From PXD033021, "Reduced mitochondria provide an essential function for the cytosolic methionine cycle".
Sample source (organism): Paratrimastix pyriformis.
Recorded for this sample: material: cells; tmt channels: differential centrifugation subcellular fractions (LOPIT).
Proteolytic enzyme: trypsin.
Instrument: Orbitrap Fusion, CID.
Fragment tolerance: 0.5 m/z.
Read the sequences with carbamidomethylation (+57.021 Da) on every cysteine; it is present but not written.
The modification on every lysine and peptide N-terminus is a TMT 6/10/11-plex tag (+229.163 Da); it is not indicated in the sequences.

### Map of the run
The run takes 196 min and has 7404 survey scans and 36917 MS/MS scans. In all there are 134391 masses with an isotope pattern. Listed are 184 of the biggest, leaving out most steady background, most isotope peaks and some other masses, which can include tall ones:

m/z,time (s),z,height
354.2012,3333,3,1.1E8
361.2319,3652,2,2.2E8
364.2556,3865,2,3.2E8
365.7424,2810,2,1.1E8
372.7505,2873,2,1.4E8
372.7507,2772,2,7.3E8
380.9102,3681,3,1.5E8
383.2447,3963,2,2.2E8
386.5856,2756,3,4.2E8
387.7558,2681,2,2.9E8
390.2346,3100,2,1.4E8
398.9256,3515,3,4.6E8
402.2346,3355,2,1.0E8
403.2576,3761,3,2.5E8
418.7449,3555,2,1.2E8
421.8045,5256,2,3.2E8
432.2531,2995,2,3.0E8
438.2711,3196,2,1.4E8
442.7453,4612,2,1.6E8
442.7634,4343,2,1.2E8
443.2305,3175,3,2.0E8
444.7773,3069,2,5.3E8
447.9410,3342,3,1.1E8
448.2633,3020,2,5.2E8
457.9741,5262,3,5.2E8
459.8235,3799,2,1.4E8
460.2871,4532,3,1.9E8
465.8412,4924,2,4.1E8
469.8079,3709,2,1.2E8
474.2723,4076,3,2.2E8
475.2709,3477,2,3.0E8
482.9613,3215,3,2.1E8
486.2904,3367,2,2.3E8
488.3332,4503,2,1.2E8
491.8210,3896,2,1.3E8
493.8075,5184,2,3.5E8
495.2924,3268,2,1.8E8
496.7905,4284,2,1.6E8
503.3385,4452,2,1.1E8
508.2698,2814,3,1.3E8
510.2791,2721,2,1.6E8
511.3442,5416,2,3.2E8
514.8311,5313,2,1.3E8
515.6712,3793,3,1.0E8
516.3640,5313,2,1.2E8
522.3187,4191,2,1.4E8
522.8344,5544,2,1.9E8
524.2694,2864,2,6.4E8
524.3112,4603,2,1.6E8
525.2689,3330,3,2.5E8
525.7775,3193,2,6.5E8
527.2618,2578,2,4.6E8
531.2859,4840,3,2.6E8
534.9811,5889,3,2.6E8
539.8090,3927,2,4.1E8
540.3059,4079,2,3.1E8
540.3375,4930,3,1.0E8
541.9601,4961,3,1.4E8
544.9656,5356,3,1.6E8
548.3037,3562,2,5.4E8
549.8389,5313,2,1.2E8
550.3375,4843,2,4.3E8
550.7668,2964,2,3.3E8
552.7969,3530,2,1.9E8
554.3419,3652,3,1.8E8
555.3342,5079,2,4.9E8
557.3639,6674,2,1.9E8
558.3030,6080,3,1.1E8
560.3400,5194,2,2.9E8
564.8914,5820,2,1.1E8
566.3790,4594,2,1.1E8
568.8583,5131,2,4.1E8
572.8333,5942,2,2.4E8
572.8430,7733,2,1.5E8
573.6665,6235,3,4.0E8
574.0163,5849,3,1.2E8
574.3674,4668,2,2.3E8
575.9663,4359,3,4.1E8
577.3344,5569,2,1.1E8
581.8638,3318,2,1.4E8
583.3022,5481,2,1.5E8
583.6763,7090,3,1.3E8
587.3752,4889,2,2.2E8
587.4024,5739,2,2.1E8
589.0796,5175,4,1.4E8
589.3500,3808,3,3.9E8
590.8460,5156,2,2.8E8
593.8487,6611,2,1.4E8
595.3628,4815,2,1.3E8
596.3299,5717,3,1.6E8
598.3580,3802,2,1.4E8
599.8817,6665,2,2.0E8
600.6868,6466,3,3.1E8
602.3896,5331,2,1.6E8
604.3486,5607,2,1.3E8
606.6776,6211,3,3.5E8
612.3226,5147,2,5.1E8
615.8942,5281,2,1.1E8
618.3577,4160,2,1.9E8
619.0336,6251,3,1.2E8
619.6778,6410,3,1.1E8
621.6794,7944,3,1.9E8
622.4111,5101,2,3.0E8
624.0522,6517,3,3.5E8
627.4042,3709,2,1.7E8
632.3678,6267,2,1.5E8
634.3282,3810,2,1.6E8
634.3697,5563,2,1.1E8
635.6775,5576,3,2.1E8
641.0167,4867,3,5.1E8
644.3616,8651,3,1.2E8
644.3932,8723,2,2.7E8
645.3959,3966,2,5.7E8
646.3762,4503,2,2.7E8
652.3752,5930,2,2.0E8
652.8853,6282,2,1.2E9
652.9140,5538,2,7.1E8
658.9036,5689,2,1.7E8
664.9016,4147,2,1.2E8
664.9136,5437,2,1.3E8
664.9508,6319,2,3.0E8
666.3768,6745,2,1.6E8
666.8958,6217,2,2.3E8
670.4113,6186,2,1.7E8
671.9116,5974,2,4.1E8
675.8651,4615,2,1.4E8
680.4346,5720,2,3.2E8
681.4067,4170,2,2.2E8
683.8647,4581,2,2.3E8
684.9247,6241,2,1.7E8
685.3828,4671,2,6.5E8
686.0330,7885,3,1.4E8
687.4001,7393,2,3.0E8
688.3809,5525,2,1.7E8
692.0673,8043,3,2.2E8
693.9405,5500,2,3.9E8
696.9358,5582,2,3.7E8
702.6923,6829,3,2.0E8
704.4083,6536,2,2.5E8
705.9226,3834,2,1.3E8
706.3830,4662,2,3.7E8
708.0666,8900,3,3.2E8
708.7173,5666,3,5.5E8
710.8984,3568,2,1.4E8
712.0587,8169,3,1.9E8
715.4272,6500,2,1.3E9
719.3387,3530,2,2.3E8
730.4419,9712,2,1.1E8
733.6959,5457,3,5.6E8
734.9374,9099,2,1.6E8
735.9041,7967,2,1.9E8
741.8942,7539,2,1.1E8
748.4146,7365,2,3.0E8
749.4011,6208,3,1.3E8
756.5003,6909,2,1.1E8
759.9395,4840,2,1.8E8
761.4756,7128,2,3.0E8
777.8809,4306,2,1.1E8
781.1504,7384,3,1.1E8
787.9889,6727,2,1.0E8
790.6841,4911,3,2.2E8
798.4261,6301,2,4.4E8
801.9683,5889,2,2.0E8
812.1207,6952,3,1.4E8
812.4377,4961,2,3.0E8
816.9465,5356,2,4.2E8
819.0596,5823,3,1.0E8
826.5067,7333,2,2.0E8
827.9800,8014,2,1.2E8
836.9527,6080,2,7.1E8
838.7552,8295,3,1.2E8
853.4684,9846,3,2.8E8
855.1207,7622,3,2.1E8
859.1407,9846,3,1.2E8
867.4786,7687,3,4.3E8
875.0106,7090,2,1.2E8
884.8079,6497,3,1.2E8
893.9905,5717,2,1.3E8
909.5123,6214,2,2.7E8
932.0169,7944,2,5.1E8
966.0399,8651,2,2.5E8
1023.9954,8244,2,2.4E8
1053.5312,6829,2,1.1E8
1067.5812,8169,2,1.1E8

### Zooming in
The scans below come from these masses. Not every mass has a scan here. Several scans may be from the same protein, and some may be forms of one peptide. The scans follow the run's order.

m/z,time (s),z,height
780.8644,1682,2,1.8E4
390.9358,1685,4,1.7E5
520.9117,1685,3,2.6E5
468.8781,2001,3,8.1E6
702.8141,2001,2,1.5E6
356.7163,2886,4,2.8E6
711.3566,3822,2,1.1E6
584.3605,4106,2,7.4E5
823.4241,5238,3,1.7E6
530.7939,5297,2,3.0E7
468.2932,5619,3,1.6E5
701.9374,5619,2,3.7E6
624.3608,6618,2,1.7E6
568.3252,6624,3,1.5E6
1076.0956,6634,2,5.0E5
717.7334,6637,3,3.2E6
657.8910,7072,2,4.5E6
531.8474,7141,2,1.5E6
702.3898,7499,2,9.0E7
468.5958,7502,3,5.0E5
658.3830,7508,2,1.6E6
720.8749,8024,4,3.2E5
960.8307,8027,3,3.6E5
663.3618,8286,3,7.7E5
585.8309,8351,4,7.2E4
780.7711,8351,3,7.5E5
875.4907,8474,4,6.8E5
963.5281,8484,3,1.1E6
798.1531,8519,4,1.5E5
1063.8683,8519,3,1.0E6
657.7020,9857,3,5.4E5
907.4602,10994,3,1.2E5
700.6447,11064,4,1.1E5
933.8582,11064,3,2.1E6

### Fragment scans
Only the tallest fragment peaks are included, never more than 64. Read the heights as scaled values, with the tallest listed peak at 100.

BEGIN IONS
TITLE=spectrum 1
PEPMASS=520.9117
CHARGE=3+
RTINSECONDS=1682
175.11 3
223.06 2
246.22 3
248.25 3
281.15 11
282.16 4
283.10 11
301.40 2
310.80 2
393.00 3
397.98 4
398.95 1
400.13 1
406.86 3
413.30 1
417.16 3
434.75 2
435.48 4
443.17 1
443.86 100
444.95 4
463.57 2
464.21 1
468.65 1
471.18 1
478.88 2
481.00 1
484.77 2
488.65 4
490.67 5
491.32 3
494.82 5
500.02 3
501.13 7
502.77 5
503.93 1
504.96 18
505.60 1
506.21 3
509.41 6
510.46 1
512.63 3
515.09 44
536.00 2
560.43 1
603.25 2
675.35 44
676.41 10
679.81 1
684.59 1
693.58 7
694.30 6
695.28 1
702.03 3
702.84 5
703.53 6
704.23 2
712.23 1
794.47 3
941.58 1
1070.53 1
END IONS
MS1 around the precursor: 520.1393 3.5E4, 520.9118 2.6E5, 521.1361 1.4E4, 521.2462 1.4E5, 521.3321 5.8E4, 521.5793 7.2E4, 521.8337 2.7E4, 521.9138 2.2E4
Plausible peptides:
1) GICDHEECRR, 99%
Labelled peaks:
m/z 175.11: y1+ +R
m/z 491.32: y3+ +CR
m/z 246.22: y3++
m/z 443.86: y6++ +HEE
m/z 501.13: y7++ +D
m/z 281.15: b3++ +GIC
m/z 675.35: b4+ +D
m/z 406.86: b5++ +H
m/z 1070.53: b7+ +EE
m/z 603.25: y4-NH3+
m/z 794.47: b5-H2O+
m/z 515.09: precursor-H2O+++
m/z 676.41: b4+ isotope

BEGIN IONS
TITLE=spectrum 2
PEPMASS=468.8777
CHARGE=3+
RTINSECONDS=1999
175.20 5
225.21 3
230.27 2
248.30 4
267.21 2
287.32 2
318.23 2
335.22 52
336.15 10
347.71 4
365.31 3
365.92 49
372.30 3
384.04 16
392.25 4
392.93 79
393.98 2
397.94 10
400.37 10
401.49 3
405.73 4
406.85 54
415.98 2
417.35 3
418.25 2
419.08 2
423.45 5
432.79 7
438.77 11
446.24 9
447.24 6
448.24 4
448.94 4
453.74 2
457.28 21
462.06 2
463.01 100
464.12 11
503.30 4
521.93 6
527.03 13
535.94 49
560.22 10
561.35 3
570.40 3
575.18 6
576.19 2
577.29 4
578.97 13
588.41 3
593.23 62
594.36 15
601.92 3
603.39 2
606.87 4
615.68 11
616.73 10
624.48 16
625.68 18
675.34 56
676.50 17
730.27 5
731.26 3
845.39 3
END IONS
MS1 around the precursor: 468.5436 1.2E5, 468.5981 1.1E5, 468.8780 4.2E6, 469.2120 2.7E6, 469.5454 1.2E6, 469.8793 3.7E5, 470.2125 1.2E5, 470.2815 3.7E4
Relative to scan 1, the neutral mass is about 156.10 Da lighter. Recurring here: that scan's b4+, b5++ and y1+. Shifted by that mass, divided by the ion's charge: that scan's y3+ to 335.22 (y2+ here), y6++ to 365.92 (y5++ here).
Plausible peptides:
1) GICDHEECR, 99%
Labelled peaks:
m/z 175.20: y1+ +R
m/z 335.22: y2+ +C
m/z 593.23: y4+ +EE
m/z 730.27: y5+ +H
m/z 365.92: y5++
m/z 845.39: y6+ +D
m/z 503.30: y7++ +C
m/z 287.32: b1+ +G
m/z 400.37: b2+ +I
m/z 560.22: b3+ +C
m/z 675.34: b4+ +D
m/z 406.85: b5++ +H
m/z 535.94: b7++ +EE
m/z 615.68: b8++ +C
m/z 446.24: y3-H2O+
m/z 397.94: b5-H2O++
m/z 527.03: b7-H2O++
m/z 372.30: a2+
m/z 463.01: precursor-H2O+++
m/z 401.49: b2+ isotope
m/z 561.35: b3+ isotope
m/z 594.36: y4+ isotope
m/z 676.50: b4+ isotope
m/z 731.26: y5+ isotope

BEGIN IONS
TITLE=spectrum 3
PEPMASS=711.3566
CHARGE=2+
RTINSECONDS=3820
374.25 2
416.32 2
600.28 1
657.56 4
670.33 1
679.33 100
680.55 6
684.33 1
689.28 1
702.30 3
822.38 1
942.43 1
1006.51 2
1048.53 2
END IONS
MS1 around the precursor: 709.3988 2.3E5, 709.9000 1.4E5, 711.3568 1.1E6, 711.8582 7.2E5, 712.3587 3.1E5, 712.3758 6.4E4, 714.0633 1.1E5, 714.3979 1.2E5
Plausible peptides:
1) WSAM(+15.99)TPEGAAR, 90%
Labelled peaks:
m/z 374.25: y4+
m/z 416.32: b1+ +W
m/z 1048.53: b7+
m/z 702.30: precursor-H2O++

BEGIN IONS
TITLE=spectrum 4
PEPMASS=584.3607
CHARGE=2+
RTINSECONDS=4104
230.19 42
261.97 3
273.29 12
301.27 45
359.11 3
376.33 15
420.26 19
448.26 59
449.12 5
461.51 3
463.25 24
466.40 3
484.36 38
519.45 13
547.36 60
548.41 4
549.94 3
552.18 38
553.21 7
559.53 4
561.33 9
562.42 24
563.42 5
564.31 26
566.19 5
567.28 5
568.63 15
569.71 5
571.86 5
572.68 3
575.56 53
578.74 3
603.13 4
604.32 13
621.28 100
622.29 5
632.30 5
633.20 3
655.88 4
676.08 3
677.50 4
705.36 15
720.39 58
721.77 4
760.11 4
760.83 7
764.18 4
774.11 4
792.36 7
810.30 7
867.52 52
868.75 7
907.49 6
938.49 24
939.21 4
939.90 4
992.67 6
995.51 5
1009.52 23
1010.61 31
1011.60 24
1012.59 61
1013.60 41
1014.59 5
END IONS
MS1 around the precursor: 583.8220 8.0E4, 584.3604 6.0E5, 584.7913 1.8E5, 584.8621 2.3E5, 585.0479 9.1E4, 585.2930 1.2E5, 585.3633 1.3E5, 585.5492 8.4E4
Plausible peptides:
1) AFVGTSK, 99%
Labelled peaks:
m/z 376.33: y1+ +K
m/z 463.25: y2+ +S
m/z 564.31: y3+ +T
m/z 621.28: y4+ +G
m/z 720.39: y5+ +V
m/z 867.52: y6+ +F
m/z 301.27: b1+ +A
m/z 448.26: b2+ +F
m/z 547.36: b3+ +V
m/z 604.32: b4+ +G
m/z 705.36: b5+ +T
m/z 792.36: b6+ +S
m/z 359.11: y1-NH3+
m/z 273.29: a1+
m/z 420.26: a2+
m/z 519.45: a3+
m/z 575.56: precursor-H2O++
m/z 449.12: b2+ isotope
m/z 548.41: b3+ isotope
m/z 622.29: y4+ isotope

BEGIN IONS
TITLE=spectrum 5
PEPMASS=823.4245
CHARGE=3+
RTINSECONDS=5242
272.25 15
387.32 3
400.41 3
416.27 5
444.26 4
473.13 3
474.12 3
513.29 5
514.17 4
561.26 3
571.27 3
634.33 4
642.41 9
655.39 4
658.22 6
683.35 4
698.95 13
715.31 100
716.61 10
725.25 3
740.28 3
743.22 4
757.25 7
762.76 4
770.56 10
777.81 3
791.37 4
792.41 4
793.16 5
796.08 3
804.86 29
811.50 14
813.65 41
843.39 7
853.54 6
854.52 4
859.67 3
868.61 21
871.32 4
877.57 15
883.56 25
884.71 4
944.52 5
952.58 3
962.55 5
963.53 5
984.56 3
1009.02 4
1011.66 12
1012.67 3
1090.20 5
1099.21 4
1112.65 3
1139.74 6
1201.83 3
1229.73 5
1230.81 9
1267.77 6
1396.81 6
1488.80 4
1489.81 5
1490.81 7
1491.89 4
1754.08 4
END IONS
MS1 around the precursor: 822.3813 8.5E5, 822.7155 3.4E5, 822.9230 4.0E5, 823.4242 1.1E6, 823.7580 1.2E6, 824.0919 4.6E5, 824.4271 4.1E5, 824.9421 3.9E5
Plausible peptides:
1) VAIEGAIQQQEQTQPGSSDPR, 99%
Labelled peaks:
m/z 272.25: y2+ +PR
m/z 387.32: y3+ +D
m/z 561.26: y5+ +SS
m/z 715.31: y7+ +PG
m/z 843.39: y8+ +Q
m/z 944.52: y9+ +T
m/z 400.41: b2+ +VA
m/z 513.29: b3+ +I
m/z 642.41: b4+ +E
m/z 770.56: b6+ +GA
m/z 883.56: b7+ +I
m/z 1011.66: b8+ +Q
m/z 1139.74: b9+ +Q
m/z 1267.77: b10+ +Q
m/z 634.33: b10++
m/z 1396.81: b11+ +E
m/z 698.95: b11++
m/z 813.65: b13++ +QT
m/z 1754.08: b14+ +Q
m/z 877.57: b14++
m/z 1099.21: b19++
m/z 868.61: b14-H2O++
m/z 1090.20: b19-H2O++
m/z 804.86: b13-H2O++ or b13-NH3++
m/z 884.71: b7+ isotope
m/z 1012.67: b8+ isotope

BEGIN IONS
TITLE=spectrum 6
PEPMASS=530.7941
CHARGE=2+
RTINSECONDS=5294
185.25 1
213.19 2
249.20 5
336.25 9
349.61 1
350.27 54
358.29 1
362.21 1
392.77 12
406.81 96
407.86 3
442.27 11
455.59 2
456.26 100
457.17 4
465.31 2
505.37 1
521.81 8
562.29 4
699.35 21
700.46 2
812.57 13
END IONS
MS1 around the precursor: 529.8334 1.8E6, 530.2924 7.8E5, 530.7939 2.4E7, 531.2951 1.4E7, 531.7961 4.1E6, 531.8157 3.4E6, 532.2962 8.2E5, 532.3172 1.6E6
Plausible peptides:
1) QFGHIVM, 99%
Labelled peaks:
m/z 249.20: y2+ +VM
m/z 362.21: y3+ +I
m/z 358.29: b1+ +Q
m/z 505.37: b2+ +F
m/z 562.29: b3+ +G
m/z 699.35: b4+ +H
m/z 350.27: b4++
m/z 812.57: b5+ +I
m/z 406.81: b5++
m/z 456.26: b6++ +V
m/z 521.81: precursor-H2O++
m/z 700.46: b4+ isotope

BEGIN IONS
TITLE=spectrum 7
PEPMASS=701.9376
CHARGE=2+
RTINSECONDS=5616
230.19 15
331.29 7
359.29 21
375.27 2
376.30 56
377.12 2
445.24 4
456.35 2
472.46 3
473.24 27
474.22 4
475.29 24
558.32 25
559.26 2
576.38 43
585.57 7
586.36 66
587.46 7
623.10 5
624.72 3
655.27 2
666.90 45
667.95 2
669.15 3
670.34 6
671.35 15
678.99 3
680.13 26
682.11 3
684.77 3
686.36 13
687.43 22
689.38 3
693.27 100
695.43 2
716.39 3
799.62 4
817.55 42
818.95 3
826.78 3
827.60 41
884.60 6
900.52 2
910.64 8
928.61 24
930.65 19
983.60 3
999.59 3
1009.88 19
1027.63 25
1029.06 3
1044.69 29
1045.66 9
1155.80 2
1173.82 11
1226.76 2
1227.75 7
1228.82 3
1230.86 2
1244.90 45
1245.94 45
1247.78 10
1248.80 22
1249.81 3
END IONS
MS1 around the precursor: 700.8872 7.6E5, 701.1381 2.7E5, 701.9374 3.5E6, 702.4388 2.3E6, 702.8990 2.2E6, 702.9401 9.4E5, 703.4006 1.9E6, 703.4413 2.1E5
Plausible peptides:
1) ENLLQTVK, 99%
Labelled peaks:
m/z 376.30: y1+ +K
m/z 475.29: y2+ +V
m/z 576.38: y3+ +T
m/z 817.55: y5+ +LQ
m/z 930.65: y6+ +L
m/z 1044.69: y7+ +N
m/z 473.24: b2+ +EN
m/z 586.36: b3+ +L
m/z 827.60: b5+ +LQ
m/z 928.61: b6+ +T
m/z 1027.63: b7+ +V
m/z 687.43: y4-NH3+
m/z 456.35: b2-NH3+
m/z 910.64: b6-H2O+
m/z 331.29: a1+
m/z 445.24: a2+
m/z 558.32: a3+
m/z 900.52: a6+
m/z 999.59: a7+
m/z 359.29: b1+ or y1-NH3+
m/z 693.27: precursor-H2O++
m/z 377.12: y1+ isotope
m/z 474.22: b2+ isotope
m/z 587.46: b3+ isotope
m/z 1045.66: y7+ isotope

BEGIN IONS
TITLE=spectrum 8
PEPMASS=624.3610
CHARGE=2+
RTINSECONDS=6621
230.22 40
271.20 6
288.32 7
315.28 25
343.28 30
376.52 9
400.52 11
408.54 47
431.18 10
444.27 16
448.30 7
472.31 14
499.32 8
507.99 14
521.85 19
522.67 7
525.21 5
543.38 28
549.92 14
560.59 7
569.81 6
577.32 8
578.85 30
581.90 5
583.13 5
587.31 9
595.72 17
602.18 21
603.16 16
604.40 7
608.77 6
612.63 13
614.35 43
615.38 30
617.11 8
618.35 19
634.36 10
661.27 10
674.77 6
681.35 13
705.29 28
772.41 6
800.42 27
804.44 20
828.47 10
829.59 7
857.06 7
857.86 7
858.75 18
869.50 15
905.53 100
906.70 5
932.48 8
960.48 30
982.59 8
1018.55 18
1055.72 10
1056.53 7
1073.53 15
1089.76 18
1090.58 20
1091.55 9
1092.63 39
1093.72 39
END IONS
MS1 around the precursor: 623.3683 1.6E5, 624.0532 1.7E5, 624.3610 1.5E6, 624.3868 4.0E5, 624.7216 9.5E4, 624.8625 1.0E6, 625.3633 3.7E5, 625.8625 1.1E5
Plausible peptides:
1) ITVAWCIR, 99%
Labelled peaks:
m/z 288.32: y2+ +IR
m/z 448.30: y3+ +C
m/z 634.36: y4+ +W
m/z 705.29: y5+ +A
m/z 804.44: y6+ +V
m/z 905.53: y7+ +T
m/z 343.28: b1+ +I
m/z 444.27: b2+ +T
m/z 543.38: b3+ +V
m/z 614.35: b4+ +A
m/z 800.42: b5+ +W
m/z 960.48: b6+ +C
m/z 1073.53: b7+ +I
m/z 271.20: y2-NH3+
m/z 431.18: y3-NH3+
m/z 525.21: b3-H2O+
m/z 315.28: a1+
m/z 772.41: a5+
m/z 932.48: a6+
m/z 906.70: y7+ isotope

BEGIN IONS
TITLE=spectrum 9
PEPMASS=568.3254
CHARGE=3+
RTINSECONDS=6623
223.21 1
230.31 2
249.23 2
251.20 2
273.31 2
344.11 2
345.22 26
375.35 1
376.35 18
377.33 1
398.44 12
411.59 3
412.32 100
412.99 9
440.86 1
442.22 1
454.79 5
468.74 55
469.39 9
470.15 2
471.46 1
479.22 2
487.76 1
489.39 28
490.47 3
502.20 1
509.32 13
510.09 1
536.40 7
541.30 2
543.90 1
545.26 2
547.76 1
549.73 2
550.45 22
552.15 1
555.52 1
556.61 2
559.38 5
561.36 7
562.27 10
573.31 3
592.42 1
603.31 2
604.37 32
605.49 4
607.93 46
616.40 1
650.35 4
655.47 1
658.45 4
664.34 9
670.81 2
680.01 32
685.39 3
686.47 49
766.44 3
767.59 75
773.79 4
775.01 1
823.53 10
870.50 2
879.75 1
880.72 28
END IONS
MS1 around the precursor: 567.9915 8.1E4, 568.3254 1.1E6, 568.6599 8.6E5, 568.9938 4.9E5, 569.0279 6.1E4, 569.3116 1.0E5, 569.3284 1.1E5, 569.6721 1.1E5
Plausible peptides:
1) DPMLHLYDLK, 99%
Labelled peaks:
m/z 376.35: y1+ +K
m/z 489.39: y2+ +L
m/z 604.37: y3+ +D
m/z 767.59: y4+ +Y
m/z 880.72: y5+ +L
m/z 509.32: y6++ +H
m/z 680.01: y9++ +PML
m/z 345.22: b1+ +D
m/z 573.31: b3+ +PM
m/z 686.47: b4+ +L
m/z 823.53: b5+ +H
m/z 412.32: b5++
m/z 468.74: b6++ +L
m/z 550.45: b7++ +Y
m/z 607.93: b8++ +D
m/z 664.34: b9++ +L
m/z 658.45: a4+
m/z 377.33: y1+ isotope
m/z 490.47: y2+ isotope
m/z 605.49: y3+ isotope

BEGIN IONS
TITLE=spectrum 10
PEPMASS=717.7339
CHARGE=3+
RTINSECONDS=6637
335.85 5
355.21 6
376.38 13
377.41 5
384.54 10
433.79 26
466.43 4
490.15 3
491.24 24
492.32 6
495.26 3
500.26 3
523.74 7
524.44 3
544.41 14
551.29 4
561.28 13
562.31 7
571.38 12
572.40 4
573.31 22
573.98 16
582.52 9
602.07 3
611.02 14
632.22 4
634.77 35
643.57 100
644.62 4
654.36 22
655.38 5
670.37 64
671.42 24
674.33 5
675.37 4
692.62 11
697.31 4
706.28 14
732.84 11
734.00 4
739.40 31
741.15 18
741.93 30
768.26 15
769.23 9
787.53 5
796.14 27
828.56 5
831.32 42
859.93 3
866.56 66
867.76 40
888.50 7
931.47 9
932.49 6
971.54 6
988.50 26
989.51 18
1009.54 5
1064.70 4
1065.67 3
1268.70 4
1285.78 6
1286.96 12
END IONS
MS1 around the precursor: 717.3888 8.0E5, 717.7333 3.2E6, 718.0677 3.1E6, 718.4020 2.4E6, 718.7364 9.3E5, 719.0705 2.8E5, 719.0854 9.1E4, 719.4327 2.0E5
Plausible peptides:
1) GVNAVPVPTVGYNYDK, 99%
Labelled peaks:
m/z 376.38: y1+ +K
m/z 491.24: y2+ +D
m/z 654.36: y3+ +Y
m/z 768.26: y4+ +N
m/z 931.47: y5+ +Y
m/z 466.43: y5++
m/z 988.50: y6+ +G
m/z 544.41: y7++ +V
m/z 1285.78: y9+ +PT
m/z 643.57: y9++
m/z 500.26: b3+ +GVN
m/z 571.38: b4+ +A
m/z 670.37: b5+ +V
m/z 866.56: b7+ +PV
m/z 433.79: b7++
m/z 1064.70: b9+ +PT
m/z 582.52: b10++ +V
m/z 611.02: b11++ +G
m/z 692.62: b12++ +Y
m/z 831.32: b14++ +NY
m/z 888.50: b15++ +D
m/z 971.54: y6-NH3+
m/z 573.31: b10-H2O++
m/z 732.84: y11-NH3++ or y11-H2O++
m/z 377.41: y1+ isotope
m/z 492.32: y2+ isotope
m/z 572.40: b4+ isotope
m/z 655.38: y3+ isotope
m/z 671.42: b5+ isotope
m/z 769.23: y4+ isotope
m/z 932.49: y5+ isotope
m/z 989.51: y6+ isotope
m/z 1065.67: b9+ isotope

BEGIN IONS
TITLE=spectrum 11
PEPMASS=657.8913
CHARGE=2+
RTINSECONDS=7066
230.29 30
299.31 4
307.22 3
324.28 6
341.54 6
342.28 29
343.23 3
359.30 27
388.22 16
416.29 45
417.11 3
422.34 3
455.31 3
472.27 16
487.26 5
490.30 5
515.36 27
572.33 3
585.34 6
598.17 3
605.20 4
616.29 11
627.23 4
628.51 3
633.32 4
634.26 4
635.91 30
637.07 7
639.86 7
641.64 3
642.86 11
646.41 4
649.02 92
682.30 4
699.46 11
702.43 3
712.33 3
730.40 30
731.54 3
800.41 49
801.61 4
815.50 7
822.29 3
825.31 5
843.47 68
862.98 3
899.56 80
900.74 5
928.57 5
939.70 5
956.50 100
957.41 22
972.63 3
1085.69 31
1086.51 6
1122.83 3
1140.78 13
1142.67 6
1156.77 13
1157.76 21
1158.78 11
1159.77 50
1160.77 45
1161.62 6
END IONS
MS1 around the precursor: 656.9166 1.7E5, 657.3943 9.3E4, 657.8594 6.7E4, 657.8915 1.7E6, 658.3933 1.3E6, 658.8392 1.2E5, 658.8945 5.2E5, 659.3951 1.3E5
Plausible peptides:
1) WVTNLLPSR, 99%
Labelled peaks:
m/z 359.30: y3+ +PSR
m/z 472.27: y4+ +L
m/z 585.34: y5+ +L
m/z 699.46: y6+ +N
m/z 800.41: y7+ +T
m/z 899.56: y8+ +V
m/z 416.29: b1+ +W
m/z 515.36: b2+ +V
m/z 616.29: b3+ +T
m/z 730.40: b4+ +N
m/z 843.47: b5+ +L
m/z 956.50: b6+ +L
m/z 1140.78: b8+ +PS
m/z 342.28: y3-NH3+
m/z 455.31: y4-NH3+
m/z 682.30: y6-NH3+
m/z 712.33: b4-H2O+
m/z 388.22: a1+
m/z 487.26: a2+
m/z 702.43: a4+
m/z 815.50: a5+
m/z 928.57: a6+
m/z 649.02: precursor-H2O++
m/z 417.11: b1+ isotope
m/z 731.54: b4+ isotope
m/z 801.61: y7+ isotope
m/z 900.74: y8+ isotope
m/z 957.41: b6+ isotope

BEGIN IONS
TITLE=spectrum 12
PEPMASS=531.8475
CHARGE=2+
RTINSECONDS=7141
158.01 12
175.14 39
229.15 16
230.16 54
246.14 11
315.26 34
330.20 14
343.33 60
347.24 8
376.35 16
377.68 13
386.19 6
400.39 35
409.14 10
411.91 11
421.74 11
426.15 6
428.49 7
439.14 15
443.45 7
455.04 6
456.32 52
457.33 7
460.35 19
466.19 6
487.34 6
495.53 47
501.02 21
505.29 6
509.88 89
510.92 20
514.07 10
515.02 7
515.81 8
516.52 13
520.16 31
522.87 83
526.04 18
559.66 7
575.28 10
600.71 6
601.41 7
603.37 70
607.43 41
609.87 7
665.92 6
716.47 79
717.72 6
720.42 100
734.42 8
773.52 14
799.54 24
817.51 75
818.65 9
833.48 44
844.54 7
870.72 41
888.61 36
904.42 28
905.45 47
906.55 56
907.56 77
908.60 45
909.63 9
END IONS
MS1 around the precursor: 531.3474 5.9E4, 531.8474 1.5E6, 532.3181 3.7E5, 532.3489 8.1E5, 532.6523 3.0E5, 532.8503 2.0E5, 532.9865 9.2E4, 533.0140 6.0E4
Plausible peptides:
1) LLFLTAR, 99%
Labelled peaks:
m/z 175.14: y1+ +R
m/z 246.14: y2+ +A
m/z 347.24: y3+ +T
m/z 460.35: y4+ +L
m/z 607.43: y5+ +F
m/z 720.42: y6+ +L
m/z 343.33: b1+ +L
m/z 456.32: b2+ +L
m/z 603.37: b3+ +F
m/z 716.47: b4+ +L
m/z 817.51: b5+ +T
m/z 888.61: b6+ +A
m/z 158.01: y1-NH3+
m/z 229.15: y2-NH3+
m/z 330.20: y3-NH3+
m/z 799.54: b5-H2O+
m/z 315.26: a1+
m/z 575.28: a3+
m/z 522.87: precursor-H2O++
m/z 457.33: b2+ isotope
m/z 818.65: b5+ isotope

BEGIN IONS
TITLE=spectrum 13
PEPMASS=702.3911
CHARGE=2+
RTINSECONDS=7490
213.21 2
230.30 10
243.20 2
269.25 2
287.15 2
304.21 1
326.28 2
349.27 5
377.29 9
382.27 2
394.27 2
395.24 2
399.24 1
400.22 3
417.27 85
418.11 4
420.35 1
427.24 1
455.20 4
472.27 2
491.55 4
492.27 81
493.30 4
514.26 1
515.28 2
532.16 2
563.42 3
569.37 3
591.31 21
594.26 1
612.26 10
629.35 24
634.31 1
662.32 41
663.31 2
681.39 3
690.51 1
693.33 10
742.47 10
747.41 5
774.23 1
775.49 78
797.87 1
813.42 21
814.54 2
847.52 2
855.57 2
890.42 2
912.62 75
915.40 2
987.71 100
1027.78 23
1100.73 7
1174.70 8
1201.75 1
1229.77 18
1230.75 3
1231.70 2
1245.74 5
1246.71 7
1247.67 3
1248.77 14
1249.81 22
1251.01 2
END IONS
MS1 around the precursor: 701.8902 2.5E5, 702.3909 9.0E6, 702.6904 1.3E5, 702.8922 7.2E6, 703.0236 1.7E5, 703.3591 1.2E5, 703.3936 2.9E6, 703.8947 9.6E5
Plausible peptides:
1) FDVALPDIER, 99%
Labelled peaks:
m/z 417.27: y3+ +IER
m/z 629.35: y5+ +PD
m/z 742.47: y6+ +L
m/z 813.42: y7+ +A
m/z 912.62: y8+ +V
m/z 1027.78: y9+ +D
m/z 377.29: b1+ +F
m/z 492.27: b2+ +D
m/z 591.31: b3+ +V
m/z 662.32: b4+ +A
m/z 775.49: b5+ +L
m/z 987.71: b7+ +PD
m/z 1100.73: b8+ +I
m/z 1229.77: b9+ +E
m/z 400.22: y3-NH3+
m/z 515.28: y4-NH3+
m/z 612.26: y5-NH3+
m/z 349.27: a1+
m/z 563.42: a3+
m/z 747.41: a5+
m/z 693.33: precursor-H2O++
m/z 418.11: y3+ isotope
m/z 493.30: b2+ isotope
m/z 663.31: b4+ isotope
m/z 814.54: y7+ isotope
m/z 1230.75: b9+ isotope

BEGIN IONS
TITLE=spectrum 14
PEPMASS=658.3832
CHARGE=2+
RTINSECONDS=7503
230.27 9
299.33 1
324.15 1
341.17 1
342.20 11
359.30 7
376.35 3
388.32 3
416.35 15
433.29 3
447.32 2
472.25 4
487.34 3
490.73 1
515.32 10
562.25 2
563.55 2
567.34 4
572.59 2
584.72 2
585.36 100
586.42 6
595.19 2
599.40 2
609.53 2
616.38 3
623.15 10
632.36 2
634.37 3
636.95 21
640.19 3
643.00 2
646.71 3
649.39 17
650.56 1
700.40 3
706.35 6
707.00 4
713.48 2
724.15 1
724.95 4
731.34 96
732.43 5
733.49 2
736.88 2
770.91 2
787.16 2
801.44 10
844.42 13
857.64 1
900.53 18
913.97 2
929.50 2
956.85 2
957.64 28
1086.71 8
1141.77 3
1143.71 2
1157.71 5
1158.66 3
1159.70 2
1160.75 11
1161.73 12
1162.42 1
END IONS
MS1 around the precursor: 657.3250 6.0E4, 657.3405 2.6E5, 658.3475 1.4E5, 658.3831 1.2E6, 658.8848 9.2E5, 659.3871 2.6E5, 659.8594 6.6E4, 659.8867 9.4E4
Against scan 11, the neutral mass is about 0.98 Da heavier. Recurring here: scan 11's b1+, b2+, b3+, y3+, y4+ and y5+.
Plausible peptides:
1) WVTN(+0.98)LLPSR, 99%
Labelled peaks:
m/z 359.30: y3+ +PSR
m/z 472.25: y4+ +L
m/z 585.36: y5+ +L
m/z 700.40: y6+ +N(+0.98)
m/z 801.44: y7+ +T
m/z 900.53: y8+ +V
m/z 416.35: b1+ +W
m/z 515.32: b2+ +V
m/z 616.38: b3+ +T
m/z 731.34: b4+ +N(+0.98)
m/z 844.42: b5+ +L
m/z 957.64: b6+ +L
m/z 1141.77: b8+ +PS
m/z 342.20: y3-NH3+
m/z 567.34: y5-H2O+
m/z 713.48: b4-H2O+
m/z 388.32: a1+
m/z 487.34: a2+
m/z 649.39: precursor-H2O++
m/z 586.42: y5+ isotope
m/z 732.43: b4+ isotope

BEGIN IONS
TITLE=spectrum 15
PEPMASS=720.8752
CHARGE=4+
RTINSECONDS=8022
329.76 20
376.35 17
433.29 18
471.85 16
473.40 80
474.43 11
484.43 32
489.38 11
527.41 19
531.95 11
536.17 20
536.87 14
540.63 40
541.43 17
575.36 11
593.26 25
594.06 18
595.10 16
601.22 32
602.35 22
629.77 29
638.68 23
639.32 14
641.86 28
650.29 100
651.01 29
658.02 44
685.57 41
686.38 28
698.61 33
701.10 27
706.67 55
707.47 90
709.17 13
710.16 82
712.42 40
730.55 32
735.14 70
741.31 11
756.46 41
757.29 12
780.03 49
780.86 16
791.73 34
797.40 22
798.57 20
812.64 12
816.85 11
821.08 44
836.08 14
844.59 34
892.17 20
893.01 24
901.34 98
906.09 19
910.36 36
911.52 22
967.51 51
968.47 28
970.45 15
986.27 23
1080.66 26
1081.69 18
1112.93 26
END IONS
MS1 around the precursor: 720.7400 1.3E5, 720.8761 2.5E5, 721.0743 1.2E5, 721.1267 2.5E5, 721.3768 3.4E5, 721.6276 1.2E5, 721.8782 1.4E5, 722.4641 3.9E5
Plausible peptides:
1) YFAEGLGLCEVLNNEHFPQGK, 99%
Labelled peaks:
m/z 376.35: y1+ +K
m/z 433.29: y2+ +G
m/z 329.76: y4++ +PQ
m/z 650.29: y9++
m/z 706.67: y10++ +L
m/z 756.46: y11++ +V
m/z 821.08: y12++ +E
m/z 901.34: y13++ +C
m/z 601.22: y13+++
m/z 986.27: y15++ +GL
m/z 797.40: b5+
m/z 910.36: b6+ +L
m/z 967.51: b7+ +G
m/z 1080.66: b8+ +L
m/z 685.57: b10++ +CE
m/z 735.14: b11++ +V
m/z 791.73: b12++ +L
m/z 471.85: y6++ or y10+++
m/z 593.26: b3-H2O+ or y8++
m/z 911.52: b6+ isotope
m/z 968.47: b7+ isotope
m/z 1081.69: b8+ isotope

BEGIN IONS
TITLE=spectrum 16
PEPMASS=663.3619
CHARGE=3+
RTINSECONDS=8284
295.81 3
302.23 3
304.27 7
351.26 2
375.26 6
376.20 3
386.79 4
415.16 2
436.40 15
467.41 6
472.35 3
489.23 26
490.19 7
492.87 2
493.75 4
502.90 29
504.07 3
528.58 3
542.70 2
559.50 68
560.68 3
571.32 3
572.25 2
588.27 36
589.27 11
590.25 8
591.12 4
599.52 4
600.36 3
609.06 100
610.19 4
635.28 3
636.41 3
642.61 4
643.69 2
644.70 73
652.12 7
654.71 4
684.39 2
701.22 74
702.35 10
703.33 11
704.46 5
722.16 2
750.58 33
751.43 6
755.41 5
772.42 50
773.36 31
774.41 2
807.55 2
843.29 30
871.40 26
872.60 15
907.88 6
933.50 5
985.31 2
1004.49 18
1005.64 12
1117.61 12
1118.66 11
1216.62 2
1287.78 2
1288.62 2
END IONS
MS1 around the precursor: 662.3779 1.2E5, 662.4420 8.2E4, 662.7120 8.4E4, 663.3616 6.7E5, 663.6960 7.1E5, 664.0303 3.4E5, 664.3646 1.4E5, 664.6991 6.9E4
Plausible peptides:
1) M(+15.99)NVLN(+0.98)DALVAIVNAER, 70%
2) M(+15.99)N(+0.98)VLNDALVAIVNAER, 25%
Too few site-determining ions to place the modification firmly.
Labelled peaks (top candidate):
m/z 304.27: y2+ +ER
m/z 375.26: y3+ +A
m/z 489.23: y4+ +N
m/z 588.27: y5+ +V
m/z 351.26: y6++ +I
m/z 772.42: y7+ +A
m/z 386.79: y7++
m/z 871.40: y8+ +V
m/z 436.40: y8++
m/z 492.87: y9++ +L
m/z 703.33: b4+
m/z 933.50: b6+ +N(+0.98)D
m/z 1004.49: b7+ +A
m/z 502.90: b7++
m/z 1117.61: b8+ +L
m/z 559.50: b8++
m/z 1216.62: b9+ +V
m/z 609.06: b9++
m/z 1287.78: b10+ +A
m/z 644.70: b10++
m/z 750.58: b12++ +IV
m/z 807.55: b13++ +N
m/z 843.29: b14++ +A
m/z 571.32: y5-NH3+
m/z 684.39: y6-NH3+
m/z 755.41: y7-NH3+
m/z 701.22: y6+ or b11++
m/z 490.19: y4+ isotope
m/z 589.27: y5+ isotope
m/z 704.46: b4+ isotope
m/z 773.36: y7+ isotope
m/z 1005.64: b7+ isotope
m/z 1288.62: b10+ isotope

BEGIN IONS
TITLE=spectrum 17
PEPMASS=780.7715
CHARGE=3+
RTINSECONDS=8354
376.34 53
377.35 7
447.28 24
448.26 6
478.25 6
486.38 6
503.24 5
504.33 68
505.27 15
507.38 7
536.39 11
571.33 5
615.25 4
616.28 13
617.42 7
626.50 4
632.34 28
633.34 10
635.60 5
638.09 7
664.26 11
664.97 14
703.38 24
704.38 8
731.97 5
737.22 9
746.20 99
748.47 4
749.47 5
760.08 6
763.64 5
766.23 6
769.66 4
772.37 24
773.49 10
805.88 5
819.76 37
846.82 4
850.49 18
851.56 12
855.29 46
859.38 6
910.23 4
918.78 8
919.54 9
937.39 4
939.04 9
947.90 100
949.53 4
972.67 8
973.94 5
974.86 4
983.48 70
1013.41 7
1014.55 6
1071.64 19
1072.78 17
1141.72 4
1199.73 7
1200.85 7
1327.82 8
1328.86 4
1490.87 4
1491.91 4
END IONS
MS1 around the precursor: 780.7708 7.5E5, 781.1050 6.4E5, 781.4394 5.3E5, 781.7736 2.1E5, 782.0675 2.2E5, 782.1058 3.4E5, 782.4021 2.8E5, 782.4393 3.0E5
Plausible peptides:
1) SEGIGVSLVQQYFAQGAK, 99%
Labelled peaks:
m/z 376.34: y1+ +K
m/z 447.28: y2+ +A
m/z 504.33: y3+ +G
m/z 632.34: y4+ +Q
m/z 703.38: y5+ +A
m/z 850.49: y6+ +F
m/z 1013.41: y7+ +Y
m/z 507.38: y7++
m/z 1141.72: y8+ +Q
m/z 571.33: y8++
m/z 635.60: y9++ +Q
m/z 503.24: b3+ +SEG
m/z 616.28: b4+ +I
m/z 772.37: b6+ +GV
m/z 859.38: b7+ +S
m/z 972.67: b8+ +L
m/z 1071.64: b9+ +V
m/z 536.39: b9++
m/z 1199.73: b10+ +Q
m/z 1327.82: b11+ +Q
m/z 664.26: b11++
m/z 1490.87: b12+ +Y
m/z 746.20: b12++
m/z 819.76: b13++ +F
m/z 855.29: b14++ +A
m/z 983.48: b17++ +QGA
m/z 486.38: y3-H2O+
m/z 615.25: y4-NH3+
m/z 973.94: b17-H2O++
m/z 947.90: y16++ or b16++
m/z 377.35: y1+ isotope
m/z 448.26: y2+ isotope
m/z 505.27: y3+ isotope
m/z 633.34: y4+ isotope
m/z 704.38: y5+ isotope
m/z 773.49: b6+ isotope
m/z 851.56: y6+ isotope
m/z 1200.85: b10+ isotope
m/z 1328.86: b11+ isotope
m/z 1491.91: b12+ isotope

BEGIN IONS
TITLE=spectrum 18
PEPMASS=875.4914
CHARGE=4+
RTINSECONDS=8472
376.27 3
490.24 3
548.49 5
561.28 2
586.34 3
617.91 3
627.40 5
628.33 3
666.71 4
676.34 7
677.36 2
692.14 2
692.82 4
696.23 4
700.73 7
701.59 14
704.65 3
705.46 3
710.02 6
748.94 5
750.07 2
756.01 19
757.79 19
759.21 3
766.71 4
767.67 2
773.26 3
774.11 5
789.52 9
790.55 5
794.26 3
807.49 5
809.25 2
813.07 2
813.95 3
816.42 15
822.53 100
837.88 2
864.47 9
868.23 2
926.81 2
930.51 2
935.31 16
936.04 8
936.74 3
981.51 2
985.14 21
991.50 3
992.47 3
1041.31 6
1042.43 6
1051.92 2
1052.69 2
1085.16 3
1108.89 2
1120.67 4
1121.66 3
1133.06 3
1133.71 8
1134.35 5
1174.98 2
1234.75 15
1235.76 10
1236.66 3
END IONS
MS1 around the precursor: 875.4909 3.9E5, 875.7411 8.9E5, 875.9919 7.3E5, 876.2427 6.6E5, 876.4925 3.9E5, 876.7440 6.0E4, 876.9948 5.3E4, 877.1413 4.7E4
Plausible peptides:
1) AIFDISDENPSLVLLPHQEVALLQHNK, 99%
Labelled peaks:
m/z 376.27: y1+ +K
m/z 490.24: y2+ +N
m/z 627.40: y3+ +H
m/z 935.31: y14++
m/z 1041.31: y16++ +LV
m/z 756.01: y18+++ +PS
m/z 561.28: b3+ +AIF
m/z 676.34: b4+ +D
m/z 789.52: b5+ +I
m/z 991.50: b7+ +SD
m/z 1120.67: b8+ +E
m/z 1234.75: b9+ +N
m/z 816.42: b13++
m/z 936.04: y23-H2O+++
m/z 677.36: b4+ isotope
m/z 790.55: b5+ isotope
m/z 1121.66: b8+ isotope
m/z 1235.76: b9+ isotope

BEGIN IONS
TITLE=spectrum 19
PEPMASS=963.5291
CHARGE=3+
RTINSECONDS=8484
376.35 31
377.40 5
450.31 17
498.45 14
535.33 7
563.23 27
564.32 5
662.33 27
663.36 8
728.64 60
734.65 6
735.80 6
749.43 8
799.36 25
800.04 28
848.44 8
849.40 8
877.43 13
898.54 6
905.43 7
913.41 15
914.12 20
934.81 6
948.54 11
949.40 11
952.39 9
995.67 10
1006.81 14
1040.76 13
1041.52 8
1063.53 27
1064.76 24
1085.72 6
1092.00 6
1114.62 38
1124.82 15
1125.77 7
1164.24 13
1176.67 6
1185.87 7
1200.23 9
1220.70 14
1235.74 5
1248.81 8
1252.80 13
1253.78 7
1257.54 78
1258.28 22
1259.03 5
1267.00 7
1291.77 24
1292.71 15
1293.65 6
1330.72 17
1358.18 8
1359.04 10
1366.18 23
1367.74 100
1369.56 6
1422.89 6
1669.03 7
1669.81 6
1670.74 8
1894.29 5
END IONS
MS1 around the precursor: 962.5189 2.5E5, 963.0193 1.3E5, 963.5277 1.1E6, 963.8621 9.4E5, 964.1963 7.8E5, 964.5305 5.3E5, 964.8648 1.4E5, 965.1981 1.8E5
Plausible peptides:
1) GYLVSQADLDMTLQEFKDK, 99%
Labelled peaks:
m/z 376.35: y1+ +K
m/z 995.67: y4+ +FKD
m/z 498.45: y4++
m/z 1124.82: y5+ +E
m/z 1252.80: y6+ +Q
m/z 799.36: y9++ +MTL
m/z 913.41: y11++ +LD
m/z 1006.81: y13++ +AD
m/z 450.31: b2+ +GY
m/z 662.33: b4+ +LV
m/z 749.43: b5+ +S
m/z 877.43: b6+ +Q
m/z 948.54: b7+ +A
m/z 1063.53: b8+ +D
m/z 1176.67: b9+ +L
m/z 1291.77: b10+ +D
m/z 1422.89: b11+ +M
m/z 1257.54: b18++
m/z 1235.74: y6-NH3+
m/z 535.33: a3+
m/z 563.23: b3+ or y5++
m/z 377.40: y1+ isotope
m/z 663.36: b4+ isotope
m/z 1125.77: y5+ isotope
m/z 1253.78: y6+ isotope
m/z 1292.71: b10+ isotope

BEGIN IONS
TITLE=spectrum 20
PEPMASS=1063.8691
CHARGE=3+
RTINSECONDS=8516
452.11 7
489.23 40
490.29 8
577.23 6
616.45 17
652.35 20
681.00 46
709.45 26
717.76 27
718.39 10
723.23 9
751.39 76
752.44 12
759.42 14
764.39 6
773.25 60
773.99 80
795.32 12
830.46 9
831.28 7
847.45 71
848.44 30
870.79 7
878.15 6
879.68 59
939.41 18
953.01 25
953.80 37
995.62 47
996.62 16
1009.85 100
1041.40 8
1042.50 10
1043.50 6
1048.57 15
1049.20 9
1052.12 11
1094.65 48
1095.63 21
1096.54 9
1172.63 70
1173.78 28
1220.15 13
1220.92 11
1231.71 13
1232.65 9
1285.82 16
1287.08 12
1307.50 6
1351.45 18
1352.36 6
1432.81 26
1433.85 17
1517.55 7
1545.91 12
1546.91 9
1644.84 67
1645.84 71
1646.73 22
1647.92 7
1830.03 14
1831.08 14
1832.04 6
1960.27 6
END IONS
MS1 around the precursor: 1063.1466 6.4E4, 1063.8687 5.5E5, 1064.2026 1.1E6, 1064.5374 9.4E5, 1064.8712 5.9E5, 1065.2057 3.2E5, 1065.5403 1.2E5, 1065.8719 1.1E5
Plausible peptides:
1) SGDYVPFVHEGQPDFILPDQAASIMAR, 99%
Labelled peaks:
m/z 490.29: y4+
m/z 577.23: y5+ +S
m/z 847.45: y8+ +QAA
m/z 1172.63: y11+ +LPD
m/z 1285.82: y12+ +I
m/z 1432.81: y13+ +F
m/z 1644.84: y15+ +PD
m/z 1830.03: y17+ +GQ
m/z 1048.57: y19++ +HE
m/z 1220.15: y22++ +PFV
m/z 1351.45: y24++ +YV
m/z 489.23: b3+ +SGD
m/z 652.35: b4+ +Y
m/z 751.39: b5+ +V
m/z 995.62: b7+ +PF
m/z 1094.65: b8+ +V
m/z 1231.71: b9+ +H
m/z 616.45: b9++
m/z 681.00: b10++ +E
m/z 709.45: b11++ +G
m/z 1545.91: b12+ +Q
m/z 773.25: b12++
m/z 879.68: b14++ +PD
m/z 953.01: b15++ +F
m/z 1009.85: b16++ +I
m/z 1307.50: b22++
m/z 1042.50: y10-NH3+
m/z 878.15: y16-H2O++
m/z 764.39: b12-H2O++
m/z 830.46: b6-H2O+ or y8-NH3+
m/z 752.44: b5+ isotope
m/z 996.62: b7+ isotope
m/z 1043.50: y10-NH3+ isotope
m/z 1095.63: b8+ isotope
m/z 1173.78: y11+ isotope
m/z 1232.65: b9+ isotope
m/z 1433.85: y13+ isotope
m/z 1546.91: b12+ isotope
m/z 1645.84: y15+ isotope
m/z 1831.08: y17+ isotope

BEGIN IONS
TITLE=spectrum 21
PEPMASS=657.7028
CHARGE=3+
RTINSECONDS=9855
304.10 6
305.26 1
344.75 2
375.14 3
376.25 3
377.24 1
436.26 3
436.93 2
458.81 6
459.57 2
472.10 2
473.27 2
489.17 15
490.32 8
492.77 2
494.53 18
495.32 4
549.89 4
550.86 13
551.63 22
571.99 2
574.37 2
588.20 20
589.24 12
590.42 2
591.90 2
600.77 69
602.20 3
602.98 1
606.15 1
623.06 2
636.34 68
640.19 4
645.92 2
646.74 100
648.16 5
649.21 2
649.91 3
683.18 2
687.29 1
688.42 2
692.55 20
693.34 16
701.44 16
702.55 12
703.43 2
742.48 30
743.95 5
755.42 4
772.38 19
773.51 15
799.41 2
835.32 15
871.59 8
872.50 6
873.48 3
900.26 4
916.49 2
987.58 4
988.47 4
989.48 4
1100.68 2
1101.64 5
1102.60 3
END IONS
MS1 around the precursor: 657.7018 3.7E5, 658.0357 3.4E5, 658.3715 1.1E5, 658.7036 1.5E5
Plausible peptides:
1) MNVLNDALVAIVNAER, 90%
Labelled peaks:
m/z 304.10: y2+ +ER
m/z 375.14: y3+ +A
m/z 489.17: y4+ +N
m/z 588.20: y5+ +V
m/z 701.44: y6+ +I
m/z 772.38: y7+ +A
m/z 871.59: y8+ +V
m/z 436.26: y8++
m/z 492.77: y9++ +L
m/z 987.58: b7+
m/z 550.86: b8++ +L
m/z 600.77: b9++ +V
m/z 636.34: b10++ +A
m/z 692.55: b11++ +I
m/z 755.42: y7-NH3+

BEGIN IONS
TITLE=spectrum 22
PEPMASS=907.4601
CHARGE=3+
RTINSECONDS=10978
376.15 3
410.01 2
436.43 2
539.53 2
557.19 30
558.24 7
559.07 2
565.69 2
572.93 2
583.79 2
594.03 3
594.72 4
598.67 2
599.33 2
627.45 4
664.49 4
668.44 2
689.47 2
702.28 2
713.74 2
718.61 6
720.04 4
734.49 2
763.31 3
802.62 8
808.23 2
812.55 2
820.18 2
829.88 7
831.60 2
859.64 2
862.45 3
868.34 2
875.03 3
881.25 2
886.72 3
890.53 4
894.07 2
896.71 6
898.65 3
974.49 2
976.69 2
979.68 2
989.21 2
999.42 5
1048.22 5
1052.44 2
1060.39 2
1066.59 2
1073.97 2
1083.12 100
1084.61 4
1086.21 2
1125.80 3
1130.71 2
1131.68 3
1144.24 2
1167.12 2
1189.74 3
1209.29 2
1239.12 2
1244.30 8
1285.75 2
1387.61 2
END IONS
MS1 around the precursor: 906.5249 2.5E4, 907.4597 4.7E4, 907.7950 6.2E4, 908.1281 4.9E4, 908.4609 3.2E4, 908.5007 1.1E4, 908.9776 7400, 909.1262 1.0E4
Plausible peptides:
1) SALTSEGLAAGFTWLSDNLPPGASE, 60%
Labelled peaks:
m/z 557.19: y6+
m/z 1285.75: y12+
m/z 1130.71: b10+
m/z 718.61: b13++ +GFT
m/z 558.24: y6+ isotope

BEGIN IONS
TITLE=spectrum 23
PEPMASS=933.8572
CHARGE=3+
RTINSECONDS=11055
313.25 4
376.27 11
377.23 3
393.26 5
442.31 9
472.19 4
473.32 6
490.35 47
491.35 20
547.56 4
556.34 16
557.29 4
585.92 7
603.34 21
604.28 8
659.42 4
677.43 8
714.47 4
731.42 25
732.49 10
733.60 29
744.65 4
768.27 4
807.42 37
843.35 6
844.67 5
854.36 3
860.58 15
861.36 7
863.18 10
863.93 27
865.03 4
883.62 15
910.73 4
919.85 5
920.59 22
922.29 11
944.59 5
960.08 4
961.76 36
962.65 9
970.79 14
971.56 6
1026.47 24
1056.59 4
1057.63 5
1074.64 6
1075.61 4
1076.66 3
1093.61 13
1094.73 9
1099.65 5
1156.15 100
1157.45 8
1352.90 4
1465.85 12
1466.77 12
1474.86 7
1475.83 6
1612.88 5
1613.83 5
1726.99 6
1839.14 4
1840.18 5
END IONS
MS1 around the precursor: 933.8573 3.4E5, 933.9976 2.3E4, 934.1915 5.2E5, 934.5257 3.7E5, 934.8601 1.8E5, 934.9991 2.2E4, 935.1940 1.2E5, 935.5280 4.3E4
Plausible peptides:
1) LVNPDDPISDGIFLLTEQINK, 99%
Labelled peaks:
m/z 376.27: y1+ +K
m/z 490.35: y2+ +N
m/z 603.34: y3+ +I
m/z 731.42: y4+ +Q
m/z 860.58: y5+ +E
m/z 1074.64: y7+ +LT
m/z 910.73: y14++
m/z 442.31: b2+ +LV
m/z 556.34: b3+ +N
m/z 883.62: b6+ +PDD
m/z 1093.61: b8+ +PI
m/z 1465.85: b12+
m/z 733.60: b12++
m/z 1612.88: b13+ +F
m/z 807.42: b13++
m/z 863.93: b14++ +L
m/z 1839.14: b15+ +L
m/z 970.79: b16++ +T
m/z 473.32: y2-NH3+
m/z 714.47: y4-NH3+
m/z 944.59: y6-NH3+
m/z 1056.59: y7-H2O+
m/z 1057.63: y7-NH3+
m/z 961.76: b16-H2O++
m/z 1026.47: b17-H2O++ or b17-NH3++
m/z 377.23: y1+ isotope
m/z 491.35: y2+ isotope
m/z 557.29: b3+ isotope
m/z 604.28: y3+ isotope
m/z 732.49: y4+ isotope
m/z 1094.73: b8+ isotope
m/z 1466.77: b12+ isotope
m/z 1613.83: b13+ isotope
m/z 1840.18: b15+ isotope

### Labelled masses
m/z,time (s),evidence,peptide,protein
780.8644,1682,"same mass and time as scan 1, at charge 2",GICDHEECRR,40S ribosomal protein S15a (A0ABQ8UJZ8)
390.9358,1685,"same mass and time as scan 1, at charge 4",GICDHEECRR,40S ribosomal protein S15a (A0ABQ8UJZ8)
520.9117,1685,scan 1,GICDHEECRR,40S ribosomal protein S15a (A0ABQ8UJZ8)
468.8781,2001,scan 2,GICDHEECR,40S ribosomal protein S15a (A0ABQ8UJZ8)
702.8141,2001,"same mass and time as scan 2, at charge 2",GICDHEECR,40S ribosomal protein S15a (A0ABQ8UJZ8)
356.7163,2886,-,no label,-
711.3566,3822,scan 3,WSAM(+15.99)TPEGAAR,Short chain dehydrogenase (A0ABQ8UIF2)
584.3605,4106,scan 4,AFVGTSK,Vacuolar sorting protein 39/Transforming growth factor beta receptor-associated domain-containing protein (A0ABQ8UZT7)
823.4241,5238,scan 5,VAIEGAIQQQEQTQPGSSDPR,Vacuolar sorting protein 39/Transforming growth factor beta receptor-associated domain-containing protein (A0ABQ8UZT7)
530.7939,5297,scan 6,QFGHIVM,40S ribosomal protein S15a (A0ABQ8UJZ8)
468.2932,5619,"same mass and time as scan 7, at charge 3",ENLLQTVK,Short chain dehydrogenase (A0ABQ8UIF2)
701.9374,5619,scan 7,ENLLQTVK,Short chain dehydrogenase (A0ABQ8UIF2)
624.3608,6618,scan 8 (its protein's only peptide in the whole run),ITVAWCIR,Topoisomerase I C-terminal domain-containing protein (A0ABQ8UPT7) (rests on one peptide)
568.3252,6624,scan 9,DPMLHLYDLK,Vacuolar sorting protein 39/Transforming growth factor beta receptor-associated domain-containing protein (A0ABQ8UZT7)
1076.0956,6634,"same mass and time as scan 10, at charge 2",GVNAVPVPTVGYNYDK,ADP-ribosylation factor 1 (A0ABQ8UJ82)
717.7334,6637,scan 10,GVNAVPVPTVGYNYDK,ADP-ribosylation factor 1 (A0ABQ8UJ82)
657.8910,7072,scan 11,WVTNLLPSR,40S ribosomal protein S15a (A0ABQ8UJZ8)
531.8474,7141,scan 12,LLFLTAR,Vacuolar sorting protein 39/Transforming growth factor beta receptor-associated domain-containing protein (A0ABQ8UZT7)
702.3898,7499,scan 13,FDVALPDIER,40S ribosomal protein S15a (A0ABQ8UJZ8)
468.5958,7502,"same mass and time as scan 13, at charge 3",FDVALPDIER,40S ribosomal protein S15a (A0ABQ8UJZ8)
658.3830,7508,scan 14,WVTN(+0.98)LLPSR,40S ribosomal protein S15a (A0ABQ8UJZ8)
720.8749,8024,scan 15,YFAEGLGLCEVLNNEHFPQGK,Vacuolar sorting protein 39/Transforming growth factor beta receptor-associated domain-containing protein (A0ABQ8UZT7)
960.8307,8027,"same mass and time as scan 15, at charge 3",YFAEGLGLCEVLNNEHFPQGK,Vacuolar sorting protein 39/Transforming growth factor beta receptor-associated domain-containing protein (A0ABQ8UZT7)
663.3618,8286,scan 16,M(+15.99)NVLN(+0.98)DALVAIVNAER (site uncertain),40S ribosomal protein S15a (A0ABQ8UJZ8)
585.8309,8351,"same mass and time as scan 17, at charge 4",SEGIGVSLVQQYFAQGAK,Short chain dehydrogenase (A0ABQ8UIF2)
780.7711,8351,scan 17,SEGIGVSLVQQYFAQGAK,Short chain dehydrogenase (A0ABQ8UIF2)
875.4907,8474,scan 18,AIFDISDENPSLVLLPHQEVALLQHNK,Vacuolar sorting protein 39/Transforming growth factor beta receptor-associated domain-containing protein (A0ABQ8UZT7)
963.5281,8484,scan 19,GYLVSQADLDMTLQEFKDK,DNA-directed RNA polymerases I (A0ABQ8UQG1)
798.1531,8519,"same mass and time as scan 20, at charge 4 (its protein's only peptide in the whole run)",SGDYVPFVHEGQPDFILPDQAASIMAR,F-box domain-containing protein (A0ABQ8ULK2) (rests on one peptide)
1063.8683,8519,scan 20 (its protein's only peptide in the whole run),SGDYVPFVHEGQPDFILPDQAASIMAR,F-box domain-containing protein (A0ABQ8ULK2) (rests on one peptide)
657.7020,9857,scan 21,MNVLNDALVAIVNAER,40S ribosomal protein S15a (A0ABQ8UJZ8)
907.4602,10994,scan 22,SALTSEGLAAGFTWLSDNLPPGASE (uncertain),"ADP-ribosylation factor 1 (A0ABQ8UJ82), if the peptide is right"
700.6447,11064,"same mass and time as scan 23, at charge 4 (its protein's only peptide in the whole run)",LVNPDDPISDGIFLLTEQINK,Phosphatase PAP2 family protein (A0ABQ8UQH2) (rests on one peptide)
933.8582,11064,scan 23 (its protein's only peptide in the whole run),LVNPDDPISDGIFLLTEQINK,Phosphatase PAP2 family protein (A0ABQ8UQH2) (rests on one peptide)

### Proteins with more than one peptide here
- Scans 1, 2, 6, 11, 13, 14, 16 and 21: 6 peptides of 40S ribosomal protein S15a (PAPYR_7489, A0ABQ8UJZ8). These scans cover residues 4-19, 79-104 and 109-118 of its 130 residues.
- Scans 3, 7 and 17: 3 peptides of Short chain dehydrogenase (PAPYR_5046, A0ABQ8UIF2). These scans cover residues 44-61, 69-76 and 236-246 of its 302 residues.
- Scans 4, 5, 9, 12, 15 and 18: 6 peptides of Vacuolar sorting protein 39/Transforming growth factor beta receptor-associated domain-containing protein (PAPYR_924, A0ABQ8UZT7). These scans cover residues 254-270, 398-424, 610-616, 638-658 and 853-873 of its 1040 residues.